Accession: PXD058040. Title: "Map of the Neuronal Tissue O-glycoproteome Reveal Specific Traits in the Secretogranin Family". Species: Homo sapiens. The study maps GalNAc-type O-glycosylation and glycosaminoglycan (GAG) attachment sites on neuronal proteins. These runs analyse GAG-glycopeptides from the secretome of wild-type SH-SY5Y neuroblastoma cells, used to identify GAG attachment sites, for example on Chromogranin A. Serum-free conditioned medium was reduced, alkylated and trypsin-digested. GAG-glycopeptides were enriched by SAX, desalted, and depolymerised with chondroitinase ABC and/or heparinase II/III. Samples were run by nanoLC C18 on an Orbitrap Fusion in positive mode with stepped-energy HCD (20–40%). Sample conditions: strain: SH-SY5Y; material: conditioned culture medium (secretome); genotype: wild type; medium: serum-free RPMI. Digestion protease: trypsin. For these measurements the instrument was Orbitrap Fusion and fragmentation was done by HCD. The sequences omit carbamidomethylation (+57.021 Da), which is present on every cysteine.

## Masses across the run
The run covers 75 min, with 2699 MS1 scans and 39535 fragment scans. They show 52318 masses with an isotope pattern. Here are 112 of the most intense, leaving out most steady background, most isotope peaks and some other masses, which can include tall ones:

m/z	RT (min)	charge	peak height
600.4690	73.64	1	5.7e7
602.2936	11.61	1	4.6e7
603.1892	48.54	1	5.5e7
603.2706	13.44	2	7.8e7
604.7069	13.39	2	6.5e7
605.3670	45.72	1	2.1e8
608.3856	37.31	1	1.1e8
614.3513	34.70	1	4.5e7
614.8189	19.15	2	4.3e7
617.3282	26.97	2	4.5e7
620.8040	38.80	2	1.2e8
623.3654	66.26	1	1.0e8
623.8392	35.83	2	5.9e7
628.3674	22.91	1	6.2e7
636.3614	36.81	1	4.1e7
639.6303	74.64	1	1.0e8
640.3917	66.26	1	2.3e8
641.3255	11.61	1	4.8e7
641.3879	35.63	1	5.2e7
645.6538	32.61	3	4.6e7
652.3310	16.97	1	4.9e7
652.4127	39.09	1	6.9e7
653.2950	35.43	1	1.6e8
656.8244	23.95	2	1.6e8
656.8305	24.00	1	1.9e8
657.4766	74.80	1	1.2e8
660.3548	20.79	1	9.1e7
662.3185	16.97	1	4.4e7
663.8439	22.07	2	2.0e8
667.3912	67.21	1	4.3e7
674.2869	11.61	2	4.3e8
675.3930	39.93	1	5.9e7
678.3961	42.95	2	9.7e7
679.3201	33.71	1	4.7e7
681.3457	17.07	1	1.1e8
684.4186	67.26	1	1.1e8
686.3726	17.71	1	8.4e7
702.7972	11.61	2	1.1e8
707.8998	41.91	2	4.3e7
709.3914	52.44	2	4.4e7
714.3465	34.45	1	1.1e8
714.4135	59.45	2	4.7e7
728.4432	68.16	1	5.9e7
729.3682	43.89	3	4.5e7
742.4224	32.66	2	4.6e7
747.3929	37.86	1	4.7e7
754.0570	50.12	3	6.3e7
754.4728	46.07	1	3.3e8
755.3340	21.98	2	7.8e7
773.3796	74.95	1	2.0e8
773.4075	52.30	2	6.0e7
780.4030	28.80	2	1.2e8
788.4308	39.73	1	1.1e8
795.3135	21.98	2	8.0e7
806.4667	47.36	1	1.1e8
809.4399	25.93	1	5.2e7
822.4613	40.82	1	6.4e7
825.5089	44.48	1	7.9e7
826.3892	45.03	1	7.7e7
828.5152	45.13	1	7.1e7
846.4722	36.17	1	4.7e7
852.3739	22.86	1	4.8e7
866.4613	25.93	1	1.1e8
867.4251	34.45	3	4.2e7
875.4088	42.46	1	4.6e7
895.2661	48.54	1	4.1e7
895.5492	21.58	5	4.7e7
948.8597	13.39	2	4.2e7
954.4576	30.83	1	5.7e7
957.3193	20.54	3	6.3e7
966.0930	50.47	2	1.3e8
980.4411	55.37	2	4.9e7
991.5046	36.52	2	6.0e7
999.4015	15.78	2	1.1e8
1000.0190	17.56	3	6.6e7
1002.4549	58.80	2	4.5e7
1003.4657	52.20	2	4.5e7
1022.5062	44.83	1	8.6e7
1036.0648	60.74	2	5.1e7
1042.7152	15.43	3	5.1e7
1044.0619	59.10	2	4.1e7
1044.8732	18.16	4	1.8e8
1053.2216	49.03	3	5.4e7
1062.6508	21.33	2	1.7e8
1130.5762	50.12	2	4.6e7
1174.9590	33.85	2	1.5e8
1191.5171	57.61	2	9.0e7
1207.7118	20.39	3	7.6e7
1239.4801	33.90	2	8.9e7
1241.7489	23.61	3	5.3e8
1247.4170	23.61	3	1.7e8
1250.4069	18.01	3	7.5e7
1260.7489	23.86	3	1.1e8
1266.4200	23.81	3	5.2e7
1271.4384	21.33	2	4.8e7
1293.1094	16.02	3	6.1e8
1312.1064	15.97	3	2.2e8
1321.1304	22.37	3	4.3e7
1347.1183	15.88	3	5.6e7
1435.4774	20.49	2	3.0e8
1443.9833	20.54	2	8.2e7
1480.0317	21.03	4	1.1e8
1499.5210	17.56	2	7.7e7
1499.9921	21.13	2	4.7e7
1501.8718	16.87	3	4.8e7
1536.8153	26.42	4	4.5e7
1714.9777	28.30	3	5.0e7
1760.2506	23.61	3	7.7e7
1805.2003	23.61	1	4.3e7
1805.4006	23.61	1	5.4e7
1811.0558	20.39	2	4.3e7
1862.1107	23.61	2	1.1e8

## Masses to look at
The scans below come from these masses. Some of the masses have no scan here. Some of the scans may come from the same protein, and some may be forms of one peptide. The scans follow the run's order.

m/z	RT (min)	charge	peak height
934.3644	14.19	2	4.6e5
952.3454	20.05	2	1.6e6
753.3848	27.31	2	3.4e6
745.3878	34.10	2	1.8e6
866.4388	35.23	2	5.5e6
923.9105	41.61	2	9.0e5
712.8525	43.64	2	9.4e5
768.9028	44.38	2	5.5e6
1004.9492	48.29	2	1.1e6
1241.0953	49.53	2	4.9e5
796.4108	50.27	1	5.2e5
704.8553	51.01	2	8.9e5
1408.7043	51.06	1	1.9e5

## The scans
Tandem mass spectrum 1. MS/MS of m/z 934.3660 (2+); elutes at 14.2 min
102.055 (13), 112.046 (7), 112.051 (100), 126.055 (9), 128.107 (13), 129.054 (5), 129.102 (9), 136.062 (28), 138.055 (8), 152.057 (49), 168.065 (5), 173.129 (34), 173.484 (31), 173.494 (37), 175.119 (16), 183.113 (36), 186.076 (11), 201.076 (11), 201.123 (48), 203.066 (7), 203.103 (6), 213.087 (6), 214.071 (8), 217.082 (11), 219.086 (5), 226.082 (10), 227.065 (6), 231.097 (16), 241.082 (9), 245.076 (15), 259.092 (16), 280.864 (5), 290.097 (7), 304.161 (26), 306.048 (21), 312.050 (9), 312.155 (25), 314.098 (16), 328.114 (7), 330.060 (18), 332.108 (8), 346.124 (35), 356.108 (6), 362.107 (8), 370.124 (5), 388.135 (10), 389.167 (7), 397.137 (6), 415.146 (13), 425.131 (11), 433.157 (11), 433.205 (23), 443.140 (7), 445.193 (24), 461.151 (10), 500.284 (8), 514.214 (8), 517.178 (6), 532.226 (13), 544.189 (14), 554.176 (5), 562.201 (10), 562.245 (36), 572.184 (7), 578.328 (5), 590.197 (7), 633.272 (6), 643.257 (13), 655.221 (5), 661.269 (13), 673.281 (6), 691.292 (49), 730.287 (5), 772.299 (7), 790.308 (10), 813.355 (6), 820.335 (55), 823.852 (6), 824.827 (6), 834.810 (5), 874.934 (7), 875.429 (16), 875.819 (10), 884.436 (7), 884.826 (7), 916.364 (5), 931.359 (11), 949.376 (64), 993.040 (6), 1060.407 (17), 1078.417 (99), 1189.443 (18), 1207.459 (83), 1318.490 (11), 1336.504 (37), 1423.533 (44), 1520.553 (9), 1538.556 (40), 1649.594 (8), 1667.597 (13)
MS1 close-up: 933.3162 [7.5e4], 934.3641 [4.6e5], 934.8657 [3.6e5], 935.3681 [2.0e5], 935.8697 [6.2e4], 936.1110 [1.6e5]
Best hit: VTEDSEEEEEEEEER (high)
From: Fibulin-2 (FBLN2, P98095)
Assigned peaks: 102.06 imm. E; 173.13 a2; 175.12 y1; 183.11 b2-H2O; 201.12 b2; 203.07 internal DS; 203.10 internal TE-CO; 213.09 internal TE-H2O; 217.08 internal SE; 227.07 internal ED-H2O; 231.10 internal TE; 241.08 internal EE-H2O; 245.08 internal ED; 259.09 internal EE; 304.16 y2; 312.16 b3-H2O; 314.10 internal EDS-H2O; 328.11 internal TED-H2O; 332.11 internal EDS; 346.12 internal TED; 370.12 internal EEE-H2O; 388.14 internal EEE; 433.16 internal TEDS; 433.21 y3; 445.19 b4; 461.15 internal EDSE; 514.21 b5-H2O; 517.18 internal EEEE; 532.23 b5; 562.25 y4; 633.27 a6; 643.26 b6-H2O; 661.27 b6; 673.28 y5-H2O; 691.29 y5; 772.30 b7-H2O; 790.31 b7; 820.34 y6; 875.82 y14-H2O^2; 884.83 y14^2; 931.36 y7-H2O; 949.38 y7; 1060.41 y8-H2O; 1078.42 y8; 1189.44 y9-H2O; 1207.46 y9; 1318.49 y10-H2O; 1336.50 y10; 1423.53 y11; 1520.55 y12-H2O; 1538.56 y12; 1649.59 y13-H2O; 1667.60 y13

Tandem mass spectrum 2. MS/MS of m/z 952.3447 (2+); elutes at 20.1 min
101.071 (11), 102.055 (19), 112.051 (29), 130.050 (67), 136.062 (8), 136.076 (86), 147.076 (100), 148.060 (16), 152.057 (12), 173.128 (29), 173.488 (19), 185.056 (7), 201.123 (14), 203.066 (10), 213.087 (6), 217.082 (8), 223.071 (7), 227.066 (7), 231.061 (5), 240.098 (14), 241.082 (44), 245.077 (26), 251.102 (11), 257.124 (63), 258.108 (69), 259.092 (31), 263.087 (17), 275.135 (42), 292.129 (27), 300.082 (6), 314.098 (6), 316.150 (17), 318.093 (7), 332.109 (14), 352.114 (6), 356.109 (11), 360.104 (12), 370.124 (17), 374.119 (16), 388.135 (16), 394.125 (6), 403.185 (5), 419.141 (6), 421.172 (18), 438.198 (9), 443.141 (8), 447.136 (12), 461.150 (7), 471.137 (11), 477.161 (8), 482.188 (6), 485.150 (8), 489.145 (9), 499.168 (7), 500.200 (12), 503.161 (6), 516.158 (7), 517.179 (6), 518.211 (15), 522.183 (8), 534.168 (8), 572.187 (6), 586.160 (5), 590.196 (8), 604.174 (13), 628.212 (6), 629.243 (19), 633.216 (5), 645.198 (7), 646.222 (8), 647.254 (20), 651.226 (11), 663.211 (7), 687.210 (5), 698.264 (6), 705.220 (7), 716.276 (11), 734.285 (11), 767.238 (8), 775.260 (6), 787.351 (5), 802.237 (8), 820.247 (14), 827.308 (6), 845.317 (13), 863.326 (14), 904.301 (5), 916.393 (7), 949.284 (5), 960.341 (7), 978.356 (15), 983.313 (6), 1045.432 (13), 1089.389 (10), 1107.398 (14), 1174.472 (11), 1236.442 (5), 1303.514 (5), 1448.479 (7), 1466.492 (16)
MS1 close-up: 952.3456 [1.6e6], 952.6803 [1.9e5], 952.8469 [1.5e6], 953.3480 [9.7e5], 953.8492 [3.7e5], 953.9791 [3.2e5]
Best hit: SLDSDESEDEEDDYQQ (high)
From: 28 kDa heat- and acid-stable phosphoprotein (PDAP1, Q13442)
Assigned peaks: 101.07 imm. Q; 102.06 imm. E; 130.05 y1-NH3; 136.08 imm. Y; 147.08 y1; 173.13 a2; 185.06 internal DS-H2O; 201.12 b2; 203.07 internal DS; 217.08 internal ES; 227.07 internal DE-H2O; 231.06 internal DD; 241.08 internal EE-H2O; 245.08 internal DE; 257.12 y2-H2O; 258.11 y2-NH3; 259.09 internal EE; 275.14 y2; 292.13 internal YQ; 300.08 internal DSD-H2O; 314.10 internal SDE-H2O; 316.15 b3; 318.09 internal DSD; 332.11 internal SDE; 356.11 internal EDE-H2O; 360.10 internal EDD; 374.12 internal EDE; 394.13 internal DDY; 403.19 b4; 419.14 internal SDES; 421.17 y3-NH3; 438.20 y3; 447.14 internal DSDE; 461.15 internal DESE; 489.15 internal DEED; 500.20 b5-H2O; 503.16 internal EDEE; 518.21 b5; 522.18 internal DDYQ; 629.24 b6-H2O; 647.25 b6; 651.23 y5-NH3; 716.28 b7-H2O; 734.29 b7; 845.32 b8-H2O; 863.33 b8; 960.34 b9-H2O; 978.36 b9; 1089.39 b10-H2O; 1107.40 b10; 1236.44 b11; 1448.48 b13-H2O; 1466.49 b13

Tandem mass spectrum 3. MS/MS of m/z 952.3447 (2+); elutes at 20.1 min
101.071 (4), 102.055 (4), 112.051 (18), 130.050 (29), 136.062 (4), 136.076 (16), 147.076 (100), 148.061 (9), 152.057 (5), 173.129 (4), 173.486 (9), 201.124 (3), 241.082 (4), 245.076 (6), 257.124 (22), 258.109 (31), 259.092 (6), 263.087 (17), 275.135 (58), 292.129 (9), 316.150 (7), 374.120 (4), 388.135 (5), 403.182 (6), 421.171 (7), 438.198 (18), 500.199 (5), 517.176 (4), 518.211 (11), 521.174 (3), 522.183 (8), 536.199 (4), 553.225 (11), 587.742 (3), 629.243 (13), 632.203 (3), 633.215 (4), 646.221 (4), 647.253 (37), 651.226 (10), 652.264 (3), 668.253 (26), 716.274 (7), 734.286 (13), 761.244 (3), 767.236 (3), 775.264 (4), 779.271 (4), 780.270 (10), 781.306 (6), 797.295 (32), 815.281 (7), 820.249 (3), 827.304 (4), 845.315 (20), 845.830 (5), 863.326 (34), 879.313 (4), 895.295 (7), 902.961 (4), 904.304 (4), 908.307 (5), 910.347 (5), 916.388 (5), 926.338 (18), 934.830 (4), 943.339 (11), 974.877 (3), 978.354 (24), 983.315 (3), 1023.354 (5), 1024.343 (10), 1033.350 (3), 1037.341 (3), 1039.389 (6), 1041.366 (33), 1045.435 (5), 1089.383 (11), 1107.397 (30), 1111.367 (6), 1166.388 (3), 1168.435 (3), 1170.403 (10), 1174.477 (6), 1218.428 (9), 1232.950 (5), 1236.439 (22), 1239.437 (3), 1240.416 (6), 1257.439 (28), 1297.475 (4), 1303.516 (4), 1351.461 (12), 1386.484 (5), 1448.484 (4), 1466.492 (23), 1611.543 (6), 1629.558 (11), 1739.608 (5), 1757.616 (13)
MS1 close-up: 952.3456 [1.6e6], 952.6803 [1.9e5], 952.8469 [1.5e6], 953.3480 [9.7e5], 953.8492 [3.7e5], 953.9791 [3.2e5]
Same precursor as scan 2 and at about the same time. Shared peaks include that scan's b8, b9, b10, b11, b13, y1, y2 and y3.
Best hit: SLDSDESEDEEDDYQQ (high)
From: 28 kDa heat- and acid-stable phosphoprotein (PDAP1, Q13442)
Assigned peaks: 101.07 imm. Q; 102.06 imm. E; 130.05 y1-NH3; 136.08 imm. Y; 147.08 y1; 173.13 a2; 201.12 b2; 241.08 internal EE-H2O; 245.08 internal DE; 257.12 y2-H2O; 258.11 y2-NH3; 259.09 internal EE; 275.14 y2; 292.13 internal YQ; 316.15 b3; 374.12 internal EDE; 403.18 b4; 421.17 y3-NH3; 438.20 y3; 500.20 b5-H2O; 518.21 b5; 522.18 internal DDYQ; 536.20 y4-NH3; 553.23 y4; 629.24 b6-H2O; 647.25 b6; 651.23 y5-NH3; 668.25 y5; 716.27 b7-H2O; 734.29 b7; 780.27 y6-NH3; 797.30 y6; 845.32 b8-H2O; 863.33 b8; 926.34 y7; 943.34 p-H2O^2; 978.35 b9; 1023.35 y8-H2O; 1024.34 y8-NH3; 1041.37 y8; 1089.38 b10-H2O; 1107.40 b10; 1170.40 y9; 1218.43 b11-H2O; 1236.44 b11; 1239.44 y10-H2O; 1240.42 y10-NH3; 1257.44 y10; 1351.46 b12; 1386.48 y11; 1448.48 b13-H2O; 1466.49 b13; 1611.54 b14-H2O; 1629.56 b14; 1739.61 b15-H2O; 1757.62 b15

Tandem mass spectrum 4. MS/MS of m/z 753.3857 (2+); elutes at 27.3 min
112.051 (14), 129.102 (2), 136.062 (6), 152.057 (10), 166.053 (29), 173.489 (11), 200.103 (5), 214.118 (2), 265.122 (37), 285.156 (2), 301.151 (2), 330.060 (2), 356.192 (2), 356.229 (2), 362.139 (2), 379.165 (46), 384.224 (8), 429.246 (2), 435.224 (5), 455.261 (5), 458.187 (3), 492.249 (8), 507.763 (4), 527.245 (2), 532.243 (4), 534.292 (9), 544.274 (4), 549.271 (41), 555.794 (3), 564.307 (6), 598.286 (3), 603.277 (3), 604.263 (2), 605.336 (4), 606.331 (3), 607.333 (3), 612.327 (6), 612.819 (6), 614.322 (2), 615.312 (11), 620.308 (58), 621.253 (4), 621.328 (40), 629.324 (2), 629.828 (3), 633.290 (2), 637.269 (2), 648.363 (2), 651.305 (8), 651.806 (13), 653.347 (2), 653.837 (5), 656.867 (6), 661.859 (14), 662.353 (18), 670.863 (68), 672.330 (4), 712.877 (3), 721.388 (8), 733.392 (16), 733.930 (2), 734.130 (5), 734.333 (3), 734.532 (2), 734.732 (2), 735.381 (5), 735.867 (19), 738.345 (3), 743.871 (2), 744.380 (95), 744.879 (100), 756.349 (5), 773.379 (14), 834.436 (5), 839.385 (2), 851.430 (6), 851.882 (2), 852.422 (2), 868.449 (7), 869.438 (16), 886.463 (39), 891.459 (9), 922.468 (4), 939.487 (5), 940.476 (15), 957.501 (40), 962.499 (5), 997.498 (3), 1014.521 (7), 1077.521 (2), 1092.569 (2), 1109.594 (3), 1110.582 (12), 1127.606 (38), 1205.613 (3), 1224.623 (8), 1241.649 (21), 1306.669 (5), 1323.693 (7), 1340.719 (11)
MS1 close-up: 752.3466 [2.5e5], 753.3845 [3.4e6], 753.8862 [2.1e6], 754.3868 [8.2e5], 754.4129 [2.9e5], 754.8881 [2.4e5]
Best hit: QATKDAGTIAGLNVM[Oxidation] (high)
From: Endoplasmic reticulum chaperone BiP (HSPA5, P11021)
Assigned peaks: 166.05 y1; 200.10 b2; 214.12 internal NV; 265.12 y2; 285.16 internal GLN; 301.15 b3; 356.19 internal AGLN; 362.14 y3-NH3; 379.17 y3; 384.22 internal GLNV; 429.25 b4; 435.22 b9-NH3^2; 492.25 y4; 507.76 b11^2; 527.25 b5-NH3; 532.24 y5-NH3; 544.27 b5; 549.27 y5; 555.79 b12-NH3^2; 564.31 b12^2; 598.29 b6-NH3; 603.28 y6-NH3; 612.33 b13-H2O^2; 612.82 b13-NH3^2; 615.31 b6; 620.31 y6; 621.33 b13^2; 653.84 y13^2; 661.86 b14-H2O^2; 662.35 b14-NH3^2; 670.86 b14^2; 672.33 b7; 721.39 p-CH4SO^2; 733.39 y7; 744.38 p-H2O^2; 744.88 p-NH3^2; 756.35 b8-NH3; 773.38 b8; 834.44 y8; 868.45 b9-H2O; 869.44 b9-NH3; 886.46 b9; 891.46 y9; 939.49 b10-H2O; 940.48 b10-NH3; 957.50 b10; 962.50 y10; 997.50 b11-NH3; 1014.52 b11; 1077.52 y11; 1109.59 b12-H2O; 1110.58 b12-NH3; 1127.61 b12; 1205.61 y12; 1224.62 b13-NH3; 1241.65 b13; 1306.67 y13; 1323.69 b14-NH3; 1340.72 b14

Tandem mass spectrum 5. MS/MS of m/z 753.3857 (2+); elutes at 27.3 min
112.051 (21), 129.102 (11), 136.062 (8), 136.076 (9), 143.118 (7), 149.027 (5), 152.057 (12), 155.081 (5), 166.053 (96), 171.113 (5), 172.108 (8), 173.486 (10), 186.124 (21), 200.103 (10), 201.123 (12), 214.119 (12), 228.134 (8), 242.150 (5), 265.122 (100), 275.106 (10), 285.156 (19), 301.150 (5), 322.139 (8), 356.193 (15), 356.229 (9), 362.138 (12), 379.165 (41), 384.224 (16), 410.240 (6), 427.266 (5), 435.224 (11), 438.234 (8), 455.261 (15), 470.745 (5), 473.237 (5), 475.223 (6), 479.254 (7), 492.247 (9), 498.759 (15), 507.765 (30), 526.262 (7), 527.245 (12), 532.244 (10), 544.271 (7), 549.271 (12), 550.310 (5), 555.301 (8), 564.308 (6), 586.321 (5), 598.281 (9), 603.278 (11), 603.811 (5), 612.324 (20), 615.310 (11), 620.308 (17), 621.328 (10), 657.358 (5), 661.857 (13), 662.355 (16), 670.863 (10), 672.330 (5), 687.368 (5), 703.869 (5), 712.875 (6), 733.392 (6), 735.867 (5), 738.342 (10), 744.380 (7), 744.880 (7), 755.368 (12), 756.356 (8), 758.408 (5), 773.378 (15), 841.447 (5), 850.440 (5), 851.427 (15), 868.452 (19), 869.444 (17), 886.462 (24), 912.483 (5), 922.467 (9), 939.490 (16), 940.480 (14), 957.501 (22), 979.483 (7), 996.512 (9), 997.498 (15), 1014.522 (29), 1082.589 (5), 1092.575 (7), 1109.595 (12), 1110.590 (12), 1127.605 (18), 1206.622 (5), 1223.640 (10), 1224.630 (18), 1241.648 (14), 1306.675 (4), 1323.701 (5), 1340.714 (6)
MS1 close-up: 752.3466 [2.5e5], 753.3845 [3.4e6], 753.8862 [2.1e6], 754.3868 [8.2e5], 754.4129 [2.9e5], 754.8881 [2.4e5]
Same precursor as scan 4 and at about the same time. Recurring here: that scan's y1, y2, y3, y4, y5, y6, y7 and y13.
Best hit: QATKDAGTIAGLNVM[Oxidation] (high)
From: Endoplasmic reticulum chaperone BiP (HSPA5, P11021)
Assigned peaks: 143.12 internal GL-CO; 166.05 y1; 171.11 internal GL; 172.11 a2; 186.12 internal NV-CO; 200.10 b2; 201.12 y2-CH4SO; 214.12 internal NV; 228.13 internal LN; 242.15 internal IAG; 265.12 y2; 285.16 internal GLN; 301.15 b3; 356.19 internal AGLN; 362.14 y3-NH3; 379.17 y3; 384.22 internal GLNV; 435.22 b9-NH3^2; 470.75 b10-NH3^2; 475.22 y4-NH3; 479.25 b10^2; 492.25 y4; 498.76 b11-H2O^2; 507.77 b11^2; 526.26 b5-H2O; 527.25 b5-NH3; 532.24 y5-NH3; 544.27 b5; 549.27 y5; 555.30 b12-H2O^2; 564.31 b12^2; 598.28 b6-NH3; 603.28 y6-NH3; 612.32 b13-H2O^2; 615.31 b6; 620.31 y6; 621.33 b13^2; 661.86 b14-H2O^2; 662.36 b14-NH3^2; 670.86 b14^2; 672.33 b7; 733.39 y7; 744.38 p-H2O^2; 744.88 p-H2O^2 13C; 755.37 b8-H2O; 756.36 b8-NH3; 773.38 b8; 868.45 b9-H2O; 869.44 b9-NH3; 886.46 b9; 939.49 b10-H2O; 940.48 b10-NH3; 957.50 b10; 996.51 b11-H2O; 997.50 b11-NH3; 1014.52 b11; 1109.60 b12-H2O; 1110.59 b12-H2O 13C; 1127.61 b12; 1223.64 b13-H2O; 1224.63 b13-NH3; 1241.65 b13; 1306.68 y13; 1323.70 b14-NH3; 1340.71 b14

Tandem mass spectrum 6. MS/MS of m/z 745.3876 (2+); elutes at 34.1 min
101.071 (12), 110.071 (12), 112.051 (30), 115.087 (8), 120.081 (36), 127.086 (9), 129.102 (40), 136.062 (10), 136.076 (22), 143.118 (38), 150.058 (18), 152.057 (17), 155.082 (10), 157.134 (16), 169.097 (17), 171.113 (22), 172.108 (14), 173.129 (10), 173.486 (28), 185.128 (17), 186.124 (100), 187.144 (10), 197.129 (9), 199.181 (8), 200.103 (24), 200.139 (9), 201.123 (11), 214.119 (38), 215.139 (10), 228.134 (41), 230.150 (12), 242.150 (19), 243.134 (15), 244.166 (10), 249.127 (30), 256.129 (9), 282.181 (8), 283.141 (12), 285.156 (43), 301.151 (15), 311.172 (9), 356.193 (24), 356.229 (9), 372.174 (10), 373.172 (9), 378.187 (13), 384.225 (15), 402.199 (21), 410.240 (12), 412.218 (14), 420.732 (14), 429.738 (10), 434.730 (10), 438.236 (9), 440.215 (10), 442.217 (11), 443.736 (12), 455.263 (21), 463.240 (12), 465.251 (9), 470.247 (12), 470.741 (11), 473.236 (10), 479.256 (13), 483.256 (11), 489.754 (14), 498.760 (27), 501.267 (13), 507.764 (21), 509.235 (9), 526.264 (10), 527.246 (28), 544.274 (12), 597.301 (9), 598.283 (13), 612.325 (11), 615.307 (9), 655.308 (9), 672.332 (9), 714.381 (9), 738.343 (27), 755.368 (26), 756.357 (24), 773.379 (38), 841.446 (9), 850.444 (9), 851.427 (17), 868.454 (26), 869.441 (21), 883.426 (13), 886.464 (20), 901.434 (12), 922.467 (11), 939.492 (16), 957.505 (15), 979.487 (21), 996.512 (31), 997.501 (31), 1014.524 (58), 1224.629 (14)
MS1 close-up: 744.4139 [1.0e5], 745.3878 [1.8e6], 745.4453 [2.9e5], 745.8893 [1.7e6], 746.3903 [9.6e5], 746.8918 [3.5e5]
Against scan 4, the neutral mass is about 16.00 Da lighter. Recurring here: scan 4's b5, b6, b7, b8, b9, b10, b11 and b11^2. Shifted by that mass: scan 4's y1 to 150.06, y2 to 249.13.
Best hit: QATKDAGTIAGLNVM (high)
From: Endoplasmic reticulum chaperone BiP (HSPA5, P11021)
Assigned peaks: 101.07 a1; 150.06 y1; 172.11 a2; 200.10 b2; 242.15 internal IAG; 249.13 y2; 283.14 b3-H2O; 285.16 internal GLN; 301.15 b3; 356.19 internal AGLN; 378.19 b8-H2O^2; 384.23 internal GLNV; 412.22 b4-NH3; 434.73 b9-H2O^2; 443.74 b9^2; 470.25 b10-H2O^2; 470.74 b10-NH3^2; 479.26 b10^2; 498.76 b11-H2O^2; 507.76 b11^2; 526.26 b5-H2O; 527.25 b5-NH3; 544.27 b5; 597.30 b6-H2O; 598.28 b6-NH3; 612.33 b13-H2O^2; 615.31 b6; 655.31 b7-NH3; 672.33 b7; 755.37 b8-H2O; 756.36 b8-NH3; 773.38 b8; 868.45 b9-H2O; 869.44 b9-NH3; 886.46 b9; 939.49 b10-H2O; 957.51 b10; 996.51 b11-H2O; 997.50 b11-NH3; 1014.52 b11; 1224.63 b13-NH3

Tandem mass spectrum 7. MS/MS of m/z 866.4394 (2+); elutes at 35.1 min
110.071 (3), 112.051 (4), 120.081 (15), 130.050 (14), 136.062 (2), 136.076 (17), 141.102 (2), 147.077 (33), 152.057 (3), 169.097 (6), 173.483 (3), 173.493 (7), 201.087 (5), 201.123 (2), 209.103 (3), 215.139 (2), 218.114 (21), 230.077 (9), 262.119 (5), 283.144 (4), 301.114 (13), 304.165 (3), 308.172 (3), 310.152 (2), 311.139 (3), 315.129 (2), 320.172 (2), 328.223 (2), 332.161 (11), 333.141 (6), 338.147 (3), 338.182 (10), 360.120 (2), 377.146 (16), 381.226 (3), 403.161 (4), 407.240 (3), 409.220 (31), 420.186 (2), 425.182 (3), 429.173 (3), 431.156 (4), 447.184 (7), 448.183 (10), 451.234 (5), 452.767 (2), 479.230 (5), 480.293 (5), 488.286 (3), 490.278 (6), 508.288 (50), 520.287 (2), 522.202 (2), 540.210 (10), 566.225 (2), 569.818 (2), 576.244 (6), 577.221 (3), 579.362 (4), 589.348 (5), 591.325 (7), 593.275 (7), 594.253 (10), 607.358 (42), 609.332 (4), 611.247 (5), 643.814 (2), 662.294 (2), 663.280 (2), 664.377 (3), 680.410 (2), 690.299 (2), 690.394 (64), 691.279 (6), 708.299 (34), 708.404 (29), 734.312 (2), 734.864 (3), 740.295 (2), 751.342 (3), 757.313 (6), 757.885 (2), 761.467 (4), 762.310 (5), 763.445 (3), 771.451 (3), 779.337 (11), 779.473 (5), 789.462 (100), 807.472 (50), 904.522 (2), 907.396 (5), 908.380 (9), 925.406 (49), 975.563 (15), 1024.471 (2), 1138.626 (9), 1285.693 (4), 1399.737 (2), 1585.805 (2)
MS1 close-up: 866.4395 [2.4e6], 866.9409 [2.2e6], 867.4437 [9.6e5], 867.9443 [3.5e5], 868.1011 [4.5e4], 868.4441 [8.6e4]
Best hit: VTHAVVTVPAYFNDAQ (high)
From: Endoplasmic reticulum chaperone BiP (HSPA5, P11021)
Assigned peaks: 110.07 imm. H; 120.08 imm. F; 130.05 y1-NH3; 136.08 imm. Y; 141.10 internal PA-CO; 147.08 y1; 169.10 internal PA; 201.09 y2-NH3; 201.12 b2; 209.10 internal HA; 218.11 y2; 230.08 internal ND; 262.12 internal FN; 283.14 internal YF-CO; 301.11 internal NDA; 308.17 internal HAV; 310.15 internal THA; 311.14 internal YF; 315.13 y3-H2O; 320.17 b3-H2O; 332.16 internal PAY; 333.14 y3; 338.18 b3; 377.15 internal FND; 381.23 a4; 407.24 internal HAVV; 409.22 b4; 425.18 internal YFN; 429.17 y4-H2O; 447.18 y4; 448.18 internal FNDA; 452.77 b9^2; 479.23 internal PAYF; 480.29 a5; 488.29 b10^2; 490.28 b5-H2O; 508.29 b5; 540.21 internal YFND; 569.82 b11^2; 576.24 y5-H2O; 577.22 y5-NH3; 579.36 a6; 589.35 b6-H2O; 593.28 internal PAYFN; 594.25 y5; 607.36 b6; 680.41 a7; 690.39 b7-H2O; 708.30 internal PAYFND; 708.40 b7; 740.30 y6-NH3; 757.31 y6; 757.89 b14^2; 779.47 a8; 789.46 b8-H2O; 807.47 b8; 904.52 b9; 907.40 y8-H2O; 908.38 y8-NH3; 925.41 y8; 975.56 b10; 1024.47 y9; 1138.63 b11; 1285.69 b12; 1399.74 b13; 1585.81 b15

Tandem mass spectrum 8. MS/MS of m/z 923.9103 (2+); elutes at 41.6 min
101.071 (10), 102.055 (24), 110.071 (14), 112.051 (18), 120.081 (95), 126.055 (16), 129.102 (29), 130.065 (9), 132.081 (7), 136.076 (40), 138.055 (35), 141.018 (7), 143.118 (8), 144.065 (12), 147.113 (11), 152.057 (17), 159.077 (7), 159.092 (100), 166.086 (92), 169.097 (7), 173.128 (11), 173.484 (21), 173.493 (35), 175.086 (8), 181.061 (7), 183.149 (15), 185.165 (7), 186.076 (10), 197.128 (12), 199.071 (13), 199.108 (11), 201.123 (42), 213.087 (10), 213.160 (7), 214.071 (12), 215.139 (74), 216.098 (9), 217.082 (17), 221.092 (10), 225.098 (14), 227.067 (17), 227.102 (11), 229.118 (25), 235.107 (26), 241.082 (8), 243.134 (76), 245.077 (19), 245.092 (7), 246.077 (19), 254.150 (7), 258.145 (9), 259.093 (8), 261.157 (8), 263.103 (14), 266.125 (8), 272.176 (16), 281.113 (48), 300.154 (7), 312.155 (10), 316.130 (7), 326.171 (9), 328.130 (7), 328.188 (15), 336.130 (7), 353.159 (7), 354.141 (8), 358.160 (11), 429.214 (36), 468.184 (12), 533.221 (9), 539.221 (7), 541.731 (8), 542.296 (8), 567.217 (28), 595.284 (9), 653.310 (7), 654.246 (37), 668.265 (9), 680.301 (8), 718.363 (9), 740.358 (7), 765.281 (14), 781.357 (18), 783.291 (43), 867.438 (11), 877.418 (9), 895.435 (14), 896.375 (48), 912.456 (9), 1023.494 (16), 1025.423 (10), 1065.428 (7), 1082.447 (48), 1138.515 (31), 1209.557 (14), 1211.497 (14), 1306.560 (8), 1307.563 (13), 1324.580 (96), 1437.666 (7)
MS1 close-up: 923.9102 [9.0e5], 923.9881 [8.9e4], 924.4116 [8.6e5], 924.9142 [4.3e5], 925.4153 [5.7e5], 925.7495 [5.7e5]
Best hit: IEWLESHQDADIEDF (high)
From: Endoplasmic reticulum chaperone BiP (HSPA5, P11021)
Assigned peaks: 101.07 imm. Q; 102.06 imm. E; 110.07 imm. H; 120.08 imm. F; 159.09 imm. W; 166.09 y1; 215.14 a2; 243.13 b2; 263.10 y2-H2O; 281.11 y2; 300.15 internal ADI; 336.13 internal ESH-H2O; 353.16 internal SHQ; 354.14 internal ESH; 358.16 internal DIE; 429.21 b3; 468.18 internal SHQD; 542.30 b4; 740.36 b6-H2O; 867.44 a7; 877.42 b7-H2O; 895.44 b7; 1023.49 b8; 1138.52 b9; 1209.56 b10; 1306.56 b11-H2O; 1307.56 b11-NH3; 1324.58 b11; 1437.67 b12

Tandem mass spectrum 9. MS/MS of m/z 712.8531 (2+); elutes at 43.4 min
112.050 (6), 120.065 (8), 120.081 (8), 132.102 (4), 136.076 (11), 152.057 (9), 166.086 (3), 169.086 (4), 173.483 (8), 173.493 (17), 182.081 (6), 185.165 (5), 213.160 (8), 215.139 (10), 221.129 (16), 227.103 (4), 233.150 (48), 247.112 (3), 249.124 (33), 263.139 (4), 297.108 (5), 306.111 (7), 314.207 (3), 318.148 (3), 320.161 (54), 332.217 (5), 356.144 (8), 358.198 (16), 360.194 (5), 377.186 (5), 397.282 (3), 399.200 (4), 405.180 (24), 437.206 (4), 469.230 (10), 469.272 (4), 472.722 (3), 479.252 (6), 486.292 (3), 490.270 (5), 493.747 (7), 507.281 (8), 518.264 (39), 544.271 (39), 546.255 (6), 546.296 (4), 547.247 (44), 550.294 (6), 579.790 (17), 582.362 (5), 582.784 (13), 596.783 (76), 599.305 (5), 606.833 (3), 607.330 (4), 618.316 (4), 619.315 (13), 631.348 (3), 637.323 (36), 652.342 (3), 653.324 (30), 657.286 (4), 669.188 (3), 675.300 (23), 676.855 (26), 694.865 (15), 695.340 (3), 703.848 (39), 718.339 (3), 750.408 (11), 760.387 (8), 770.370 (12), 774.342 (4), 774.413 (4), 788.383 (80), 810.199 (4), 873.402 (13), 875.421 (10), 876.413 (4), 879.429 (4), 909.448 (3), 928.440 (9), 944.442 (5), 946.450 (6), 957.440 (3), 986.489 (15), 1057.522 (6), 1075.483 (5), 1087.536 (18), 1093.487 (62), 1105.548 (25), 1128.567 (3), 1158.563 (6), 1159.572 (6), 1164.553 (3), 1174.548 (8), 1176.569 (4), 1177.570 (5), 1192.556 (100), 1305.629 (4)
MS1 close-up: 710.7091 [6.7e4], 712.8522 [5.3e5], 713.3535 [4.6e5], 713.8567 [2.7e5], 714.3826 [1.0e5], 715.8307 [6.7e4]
Best hit: TFAPEEISAM[Oxidation]VLT (high)
From: Endoplasmic reticulum chaperone BiP (HSPA5, P11021)
Assigned peaks: 120.07 y1; 120.08 imm. F; 185.17 internal VL-CO; 213.16 internal VL; 215.14 y2-H2O; 221.13 a2; 227.10 internal PE; 233.15 y2; 247.11 internal M[Oxidation]V; 249.12 b2; 306.11 internal SAM[Oxidation]; 314.21 y3-H2O; 318.15 internal AM[Oxidation]V; 320.16 b3; 332.22 y3; 356.14 internal PEE; 360.19 internal M[Oxidation]VL; 399.20 b4-H2O; 405.18 internal SAM[Oxidation]V; 469.23 internal PEEI; 479.25 y4; 486.29 y5-CH4SO; 518.26 a5; 546.26 b5; 550.29 y5; 619.32 y6-H2O; 637.32 y6; 657.29 b6-H2O; 675.30 b6; 703.85 p-H2O^2; 750.41 y7; 760.39 a7; 770.37 b7-H2O; 788.38 b7; 875.42 b8; 928.44 b9-H2O; 946.45 b9; 1075.48 b10-H2O; 1087.54 y10-H2O; 1093.49 b10; 1105.55 y10; 1158.56 y11-H2O; 1159.57 y11-H2O 13C; 1164.55 a11; 1174.55 b11-H2O; 1176.57 y11; 1177.57 y11 13C; 1192.56 b11; 1305.63 b12

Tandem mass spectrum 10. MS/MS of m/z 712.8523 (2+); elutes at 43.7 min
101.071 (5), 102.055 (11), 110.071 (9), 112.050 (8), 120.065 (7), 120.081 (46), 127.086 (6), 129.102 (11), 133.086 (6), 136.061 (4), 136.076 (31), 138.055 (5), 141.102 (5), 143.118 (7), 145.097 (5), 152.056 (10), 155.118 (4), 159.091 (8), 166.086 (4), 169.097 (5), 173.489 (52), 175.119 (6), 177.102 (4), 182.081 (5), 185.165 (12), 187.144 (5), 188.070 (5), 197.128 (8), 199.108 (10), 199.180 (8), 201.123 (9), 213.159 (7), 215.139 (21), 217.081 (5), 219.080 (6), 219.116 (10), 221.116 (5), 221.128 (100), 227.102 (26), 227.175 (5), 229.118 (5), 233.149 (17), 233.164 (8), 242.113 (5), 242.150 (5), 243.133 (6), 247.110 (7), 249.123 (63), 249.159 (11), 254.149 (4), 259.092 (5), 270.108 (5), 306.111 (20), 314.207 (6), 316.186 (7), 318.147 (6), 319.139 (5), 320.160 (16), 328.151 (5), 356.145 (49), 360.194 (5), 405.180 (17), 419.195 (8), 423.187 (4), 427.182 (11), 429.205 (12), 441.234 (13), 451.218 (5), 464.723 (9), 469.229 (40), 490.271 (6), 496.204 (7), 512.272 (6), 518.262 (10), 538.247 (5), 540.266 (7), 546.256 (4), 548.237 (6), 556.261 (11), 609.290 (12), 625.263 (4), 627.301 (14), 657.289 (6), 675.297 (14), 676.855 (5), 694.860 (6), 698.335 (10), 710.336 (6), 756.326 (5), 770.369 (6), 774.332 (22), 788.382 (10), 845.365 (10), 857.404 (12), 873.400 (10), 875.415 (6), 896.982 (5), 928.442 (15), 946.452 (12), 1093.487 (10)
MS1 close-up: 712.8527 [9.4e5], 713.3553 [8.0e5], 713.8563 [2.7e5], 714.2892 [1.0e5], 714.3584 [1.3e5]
Same precursor as scan 9 and at about the same time. Recurring here: scan 9's b5, b6, b7, b8, b9, b10, y1 and y2.
Best hit: TFAPEEISAM[Oxidation]VLT (high)
From: Endoplasmic reticulum chaperone BiP (HSPA5, P11021)
Assigned peaks: 102.06 y1-H2O; 120.07 y1; 120.08 imm. F; 215.14 y2-H2O; 221.13 a2; 233.15 y2; 249.12 b2; 306.11 internal SAM[Oxidation]; 314.21 y3-H2O; 318.15 internal AM[Oxidation]V; 320.16 b3; 356.15 internal PEE; 360.19 internal M[Oxidation]VL; 405.18 internal SAM[Oxidation]V; 419.20 internal ISAM[Oxidation]; 427.18 internal APEE; 469.23 internal PEEI; 518.26 a5; 546.26 b5; 556.26 internal PEEIS; 627.30 internal PEEISA; 657.29 b6-H2O; 675.30 b6; 770.37 b7-H2O; 788.38 b7; 857.40 b8-H2O; 875.42 b8; 928.44 b9-H2O; 946.45 b9; 1093.49 b10

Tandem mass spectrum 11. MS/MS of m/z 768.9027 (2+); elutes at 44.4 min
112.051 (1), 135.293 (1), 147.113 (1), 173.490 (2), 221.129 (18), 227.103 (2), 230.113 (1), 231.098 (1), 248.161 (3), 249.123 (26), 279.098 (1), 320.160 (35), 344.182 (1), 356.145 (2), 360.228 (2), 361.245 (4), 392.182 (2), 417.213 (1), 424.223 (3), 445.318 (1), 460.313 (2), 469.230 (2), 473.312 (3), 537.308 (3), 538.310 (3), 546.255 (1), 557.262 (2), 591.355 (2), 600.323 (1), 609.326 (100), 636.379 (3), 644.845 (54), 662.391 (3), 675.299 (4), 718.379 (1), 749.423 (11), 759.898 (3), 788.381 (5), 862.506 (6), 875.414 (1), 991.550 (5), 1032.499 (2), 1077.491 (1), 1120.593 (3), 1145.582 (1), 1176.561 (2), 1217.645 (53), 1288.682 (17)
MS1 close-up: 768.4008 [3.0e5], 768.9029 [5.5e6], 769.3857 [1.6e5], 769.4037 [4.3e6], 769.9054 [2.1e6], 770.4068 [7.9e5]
Relative to scan 9, this peptide measures about 112.10 Da heavier. Shared peaks include that scan's b2, b3, b5, b6, b7 and b8. Shifted by that mass: scan 9's y4 to 591.36 (y5 here), y5 to 662.39 (y6 here), y6 to 749.42 (y7 here), y7 to 862.51 (y8 here), y10 to 1217.65 (y11 here).
Best hit: TFAPEEISAMVLTK (high)
From: Endoplasmic reticulum chaperone BiP (HSPA5, P11021)
Assigned peaks: 147.11 y1; 221.13 a2; 227.10 internal PE; 248.16 y2; 249.12 b2; 320.16 b3; 356.15 internal PEE; 361.25 y3; 417.21 b4; 460.31 y4; 469.23 internal PEEI; 546.26 b5; 591.36 y5; 600.32 y11-H2O^2; 609.33 y11^2; 644.85 y12^2; 662.39 y6; 675.30 b6; 718.38 y13^2; 749.42 y7; 759.90 p-H2O^2; 788.38 b7; 862.51 y8; 875.41 b8; 991.55 y9; 1077.49 b10; 1120.59 y10; 1176.56 b11; 1217.65 y11; 1288.68 y12

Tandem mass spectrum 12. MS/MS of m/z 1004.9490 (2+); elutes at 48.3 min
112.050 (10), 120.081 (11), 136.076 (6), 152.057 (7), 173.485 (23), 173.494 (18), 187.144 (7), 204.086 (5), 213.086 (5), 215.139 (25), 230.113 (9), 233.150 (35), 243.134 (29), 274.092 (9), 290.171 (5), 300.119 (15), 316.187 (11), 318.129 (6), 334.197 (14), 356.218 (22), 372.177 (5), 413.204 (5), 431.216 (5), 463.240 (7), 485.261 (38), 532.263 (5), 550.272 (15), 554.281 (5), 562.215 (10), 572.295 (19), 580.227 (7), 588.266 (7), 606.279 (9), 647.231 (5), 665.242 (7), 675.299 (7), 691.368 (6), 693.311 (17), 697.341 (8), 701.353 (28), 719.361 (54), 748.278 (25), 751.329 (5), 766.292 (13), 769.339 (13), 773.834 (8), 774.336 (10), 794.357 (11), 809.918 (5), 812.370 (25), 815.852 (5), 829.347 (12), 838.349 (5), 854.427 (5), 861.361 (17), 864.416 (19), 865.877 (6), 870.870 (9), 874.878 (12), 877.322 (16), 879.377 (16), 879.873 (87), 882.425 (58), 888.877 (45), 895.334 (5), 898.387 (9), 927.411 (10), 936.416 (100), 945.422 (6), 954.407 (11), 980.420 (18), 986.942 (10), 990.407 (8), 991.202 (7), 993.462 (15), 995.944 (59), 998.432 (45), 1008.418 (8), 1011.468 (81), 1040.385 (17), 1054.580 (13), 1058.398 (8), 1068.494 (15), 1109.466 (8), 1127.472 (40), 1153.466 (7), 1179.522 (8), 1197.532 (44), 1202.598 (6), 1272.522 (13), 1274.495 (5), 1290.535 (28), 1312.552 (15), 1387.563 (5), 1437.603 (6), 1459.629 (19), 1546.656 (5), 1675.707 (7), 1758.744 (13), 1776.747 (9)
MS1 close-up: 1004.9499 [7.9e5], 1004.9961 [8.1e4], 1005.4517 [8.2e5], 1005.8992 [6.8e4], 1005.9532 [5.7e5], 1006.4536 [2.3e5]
Best hit: IEIESFYEGEDFSETLT (high)
From: Endoplasmic reticulum chaperone BiP (HSPA5, P11021)
Assigned peaks: 120.08 imm. F; 136.08 imm. Y; 215.14 a2; 233.15 y2; 243.13 b2; 300.12 internal SET-H2O; 316.19 y3-H2O; 318.13 internal SET; 334.20 y3; 356.22 b3; 372.18 internal EIE; 431.22 internal SETL; 463.24 y4; 485.26 b4; 532.26 y5-H2O; 550.27 y5; 554.28 b5-H2O; 572.30 b5; 691.37 a6; 697.34 y6; 701.35 b6-H2O; 719.36 b6; 794.36 y7-H2O; 812.37 y7; 854.43 a7; 864.42 b7-H2O; 882.43 b7; 980.42 y9-H2O; 993.46 b8-H2O; 995.94 p-H2O^2; 998.43 y9; 1011.47 b8; 1068.49 b9; 1109.47 y10-H2O; 1127.47 y10; 1179.52 b10-H2O; 1197.53 b10; 1272.52 y11-H2O; 1290.54 y11; 1312.55 b11; 1437.60 y12; 1459.63 b12; 1546.66 b13; 1675.71 b14; 1758.74 b15-H2O; 1776.75 b15

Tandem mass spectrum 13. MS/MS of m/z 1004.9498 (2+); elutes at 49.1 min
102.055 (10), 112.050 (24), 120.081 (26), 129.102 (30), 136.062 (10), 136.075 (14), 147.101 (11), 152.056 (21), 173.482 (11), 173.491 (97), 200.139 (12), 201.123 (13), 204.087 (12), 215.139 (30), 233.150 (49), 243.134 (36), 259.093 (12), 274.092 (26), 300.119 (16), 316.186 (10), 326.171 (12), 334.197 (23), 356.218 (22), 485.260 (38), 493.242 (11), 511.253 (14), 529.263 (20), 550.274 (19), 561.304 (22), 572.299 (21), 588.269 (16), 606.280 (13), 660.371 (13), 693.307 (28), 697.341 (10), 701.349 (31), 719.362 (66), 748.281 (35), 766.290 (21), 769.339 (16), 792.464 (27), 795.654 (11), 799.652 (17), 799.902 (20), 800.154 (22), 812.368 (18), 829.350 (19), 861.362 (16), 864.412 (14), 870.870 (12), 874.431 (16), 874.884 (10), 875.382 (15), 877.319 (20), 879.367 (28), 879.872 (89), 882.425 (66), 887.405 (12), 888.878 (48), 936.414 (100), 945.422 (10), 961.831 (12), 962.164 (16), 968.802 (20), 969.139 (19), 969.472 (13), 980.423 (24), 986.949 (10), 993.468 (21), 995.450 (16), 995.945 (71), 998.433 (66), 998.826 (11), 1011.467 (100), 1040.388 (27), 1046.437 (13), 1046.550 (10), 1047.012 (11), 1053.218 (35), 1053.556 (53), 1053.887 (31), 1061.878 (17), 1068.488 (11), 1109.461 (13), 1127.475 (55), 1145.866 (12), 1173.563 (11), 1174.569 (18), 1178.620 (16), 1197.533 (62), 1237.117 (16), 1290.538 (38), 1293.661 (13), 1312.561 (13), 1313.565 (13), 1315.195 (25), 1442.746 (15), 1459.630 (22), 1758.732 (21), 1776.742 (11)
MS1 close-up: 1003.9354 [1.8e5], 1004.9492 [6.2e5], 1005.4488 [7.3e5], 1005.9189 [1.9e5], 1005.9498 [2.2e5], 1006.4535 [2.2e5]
The same precursor as scan 12. Shared peaks include scan 12's y2, y3, y5, y6, y7, y9, y10 and y11.
Best hit: IEIESFYEGEDFSETLT (high)
From: Endoplasmic reticulum chaperone BiP (HSPA5, P11021)
Assigned peaks: 102.06 y1-H2O; 120.08 imm. F; 136.08 imm. Y; 215.14 a2; 233.15 y2; 243.13 b2; 316.19 y3-H2O; 334.20 y3; 356.22 b3; 485.26 b4; 550.27 y5; 572.30 b5; 697.34 y6; 701.35 b6-H2O; 719.36 b6; 812.37 y7; 864.41 b7-H2O; 882.43 b7; 980.42 y9-H2O; 995.95 p-H2O^2; 998.43 y9; 1011.47 b8; 1068.49 b9; 1109.46 y10-H2O; 1127.48 y10; 1197.53 b10; 1290.54 y11; 1312.56 b11; 1313.57 b11 13C; 1459.63 b12; 1758.73 b15-H2O; 1776.74 b15

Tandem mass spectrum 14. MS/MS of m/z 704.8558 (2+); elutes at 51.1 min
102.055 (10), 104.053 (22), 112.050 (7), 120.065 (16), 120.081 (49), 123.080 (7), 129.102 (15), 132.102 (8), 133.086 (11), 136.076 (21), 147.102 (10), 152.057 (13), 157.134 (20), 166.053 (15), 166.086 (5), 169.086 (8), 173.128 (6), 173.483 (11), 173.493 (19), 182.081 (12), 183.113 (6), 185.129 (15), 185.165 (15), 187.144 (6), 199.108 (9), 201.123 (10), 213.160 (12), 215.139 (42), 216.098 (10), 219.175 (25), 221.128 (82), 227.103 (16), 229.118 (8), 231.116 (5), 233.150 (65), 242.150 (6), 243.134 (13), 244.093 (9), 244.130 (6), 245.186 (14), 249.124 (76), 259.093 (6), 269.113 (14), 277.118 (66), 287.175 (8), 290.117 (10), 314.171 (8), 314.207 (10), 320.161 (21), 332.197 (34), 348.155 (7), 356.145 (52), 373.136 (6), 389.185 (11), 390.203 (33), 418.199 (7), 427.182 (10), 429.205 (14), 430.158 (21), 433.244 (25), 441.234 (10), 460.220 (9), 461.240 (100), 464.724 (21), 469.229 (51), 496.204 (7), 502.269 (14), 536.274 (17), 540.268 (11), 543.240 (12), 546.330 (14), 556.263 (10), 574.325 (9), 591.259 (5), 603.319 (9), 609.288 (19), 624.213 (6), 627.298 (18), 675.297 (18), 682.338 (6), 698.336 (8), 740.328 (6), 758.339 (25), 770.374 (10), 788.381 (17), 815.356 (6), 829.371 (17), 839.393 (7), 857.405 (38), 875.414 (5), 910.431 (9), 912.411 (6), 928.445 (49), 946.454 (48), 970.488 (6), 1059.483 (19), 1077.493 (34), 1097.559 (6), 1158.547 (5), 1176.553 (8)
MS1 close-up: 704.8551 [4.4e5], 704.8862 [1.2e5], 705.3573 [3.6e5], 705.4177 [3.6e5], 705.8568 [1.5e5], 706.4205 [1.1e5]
Against scan 10, the neutral mass is about 15.99 Da lighter. Shared peaks include that scan's b2, b3, b6, b7, b8, b9, y1 and y2. Moved by the same mass: that scan's b10 to 1077.49.
Best hit: TFAPEEISAMVLT (high)
From: Endoplasmic reticulum chaperone BiP (HSPA5, P11021)
Assigned peaks: 102.06 y1-H2O; 104.05 imm. M; 120.07 y1; 120.08 imm. F; 215.14 y2-H2O; 221.13 a2; 231.12 b2-H2O; 233.15 y2; 249.12 b2; 290.12 internal SAM; 314.21 y3-H2O; 320.16 b3; 356.15 internal PEE; 389.19 internal SAMV; 427.18 internal APEE; 469.23 internal PEEI; 556.26 internal PEEIS; 603.32 y6-H2O; 627.30 internal PEEISA; 675.30 b6; 770.37 b7-H2O; 788.38 b7; 857.41 b8-H2O; 875.41 b8; 928.45 b9-H2O; 946.45 b9; 1059.48 b10-H2O; 1077.49 b10; 1158.55 b11-H2O; 1176.55 b11

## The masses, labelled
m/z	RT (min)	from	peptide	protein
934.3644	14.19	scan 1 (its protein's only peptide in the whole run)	VTEDSEEEEEEEEER	FBLN2 (rests on one peptide)
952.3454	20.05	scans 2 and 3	SLDSDESEDEEDDYQQ	PDAP1
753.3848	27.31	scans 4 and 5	QATKDAGTIAGLNVM[Oxidation]	HSPA5
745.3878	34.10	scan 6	QATKDAGTIAGLNVM	HSPA5
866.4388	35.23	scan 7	VTHAVVTVPAYFNDAQ	HSPA5
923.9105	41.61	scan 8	IEWLESHQDADIEDF	HSPA5
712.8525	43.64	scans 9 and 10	TFAPEEISAM[Oxidation]VLT	HSPA5
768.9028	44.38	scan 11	TFAPEEISAMVLTK	HSPA5
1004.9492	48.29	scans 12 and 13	IEIESFYEGEDFSETLT	HSPA5
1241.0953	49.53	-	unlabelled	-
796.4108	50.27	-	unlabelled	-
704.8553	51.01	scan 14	TFAPEEISAMVLT	HSPA5
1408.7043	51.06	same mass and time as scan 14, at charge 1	TFAPEEISAMVLT	HSPA5

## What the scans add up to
- Scans 4, 5, 6, 7, 8, 9, 10, 11, 12, 13 and 14: 6 peptides of Endoplasmic reticulum chaperone BiP (HSPA5, P11021). These scans cover residues 139-152, 165-180, 182-196, 307-323 and 602-616 of its 654 residues.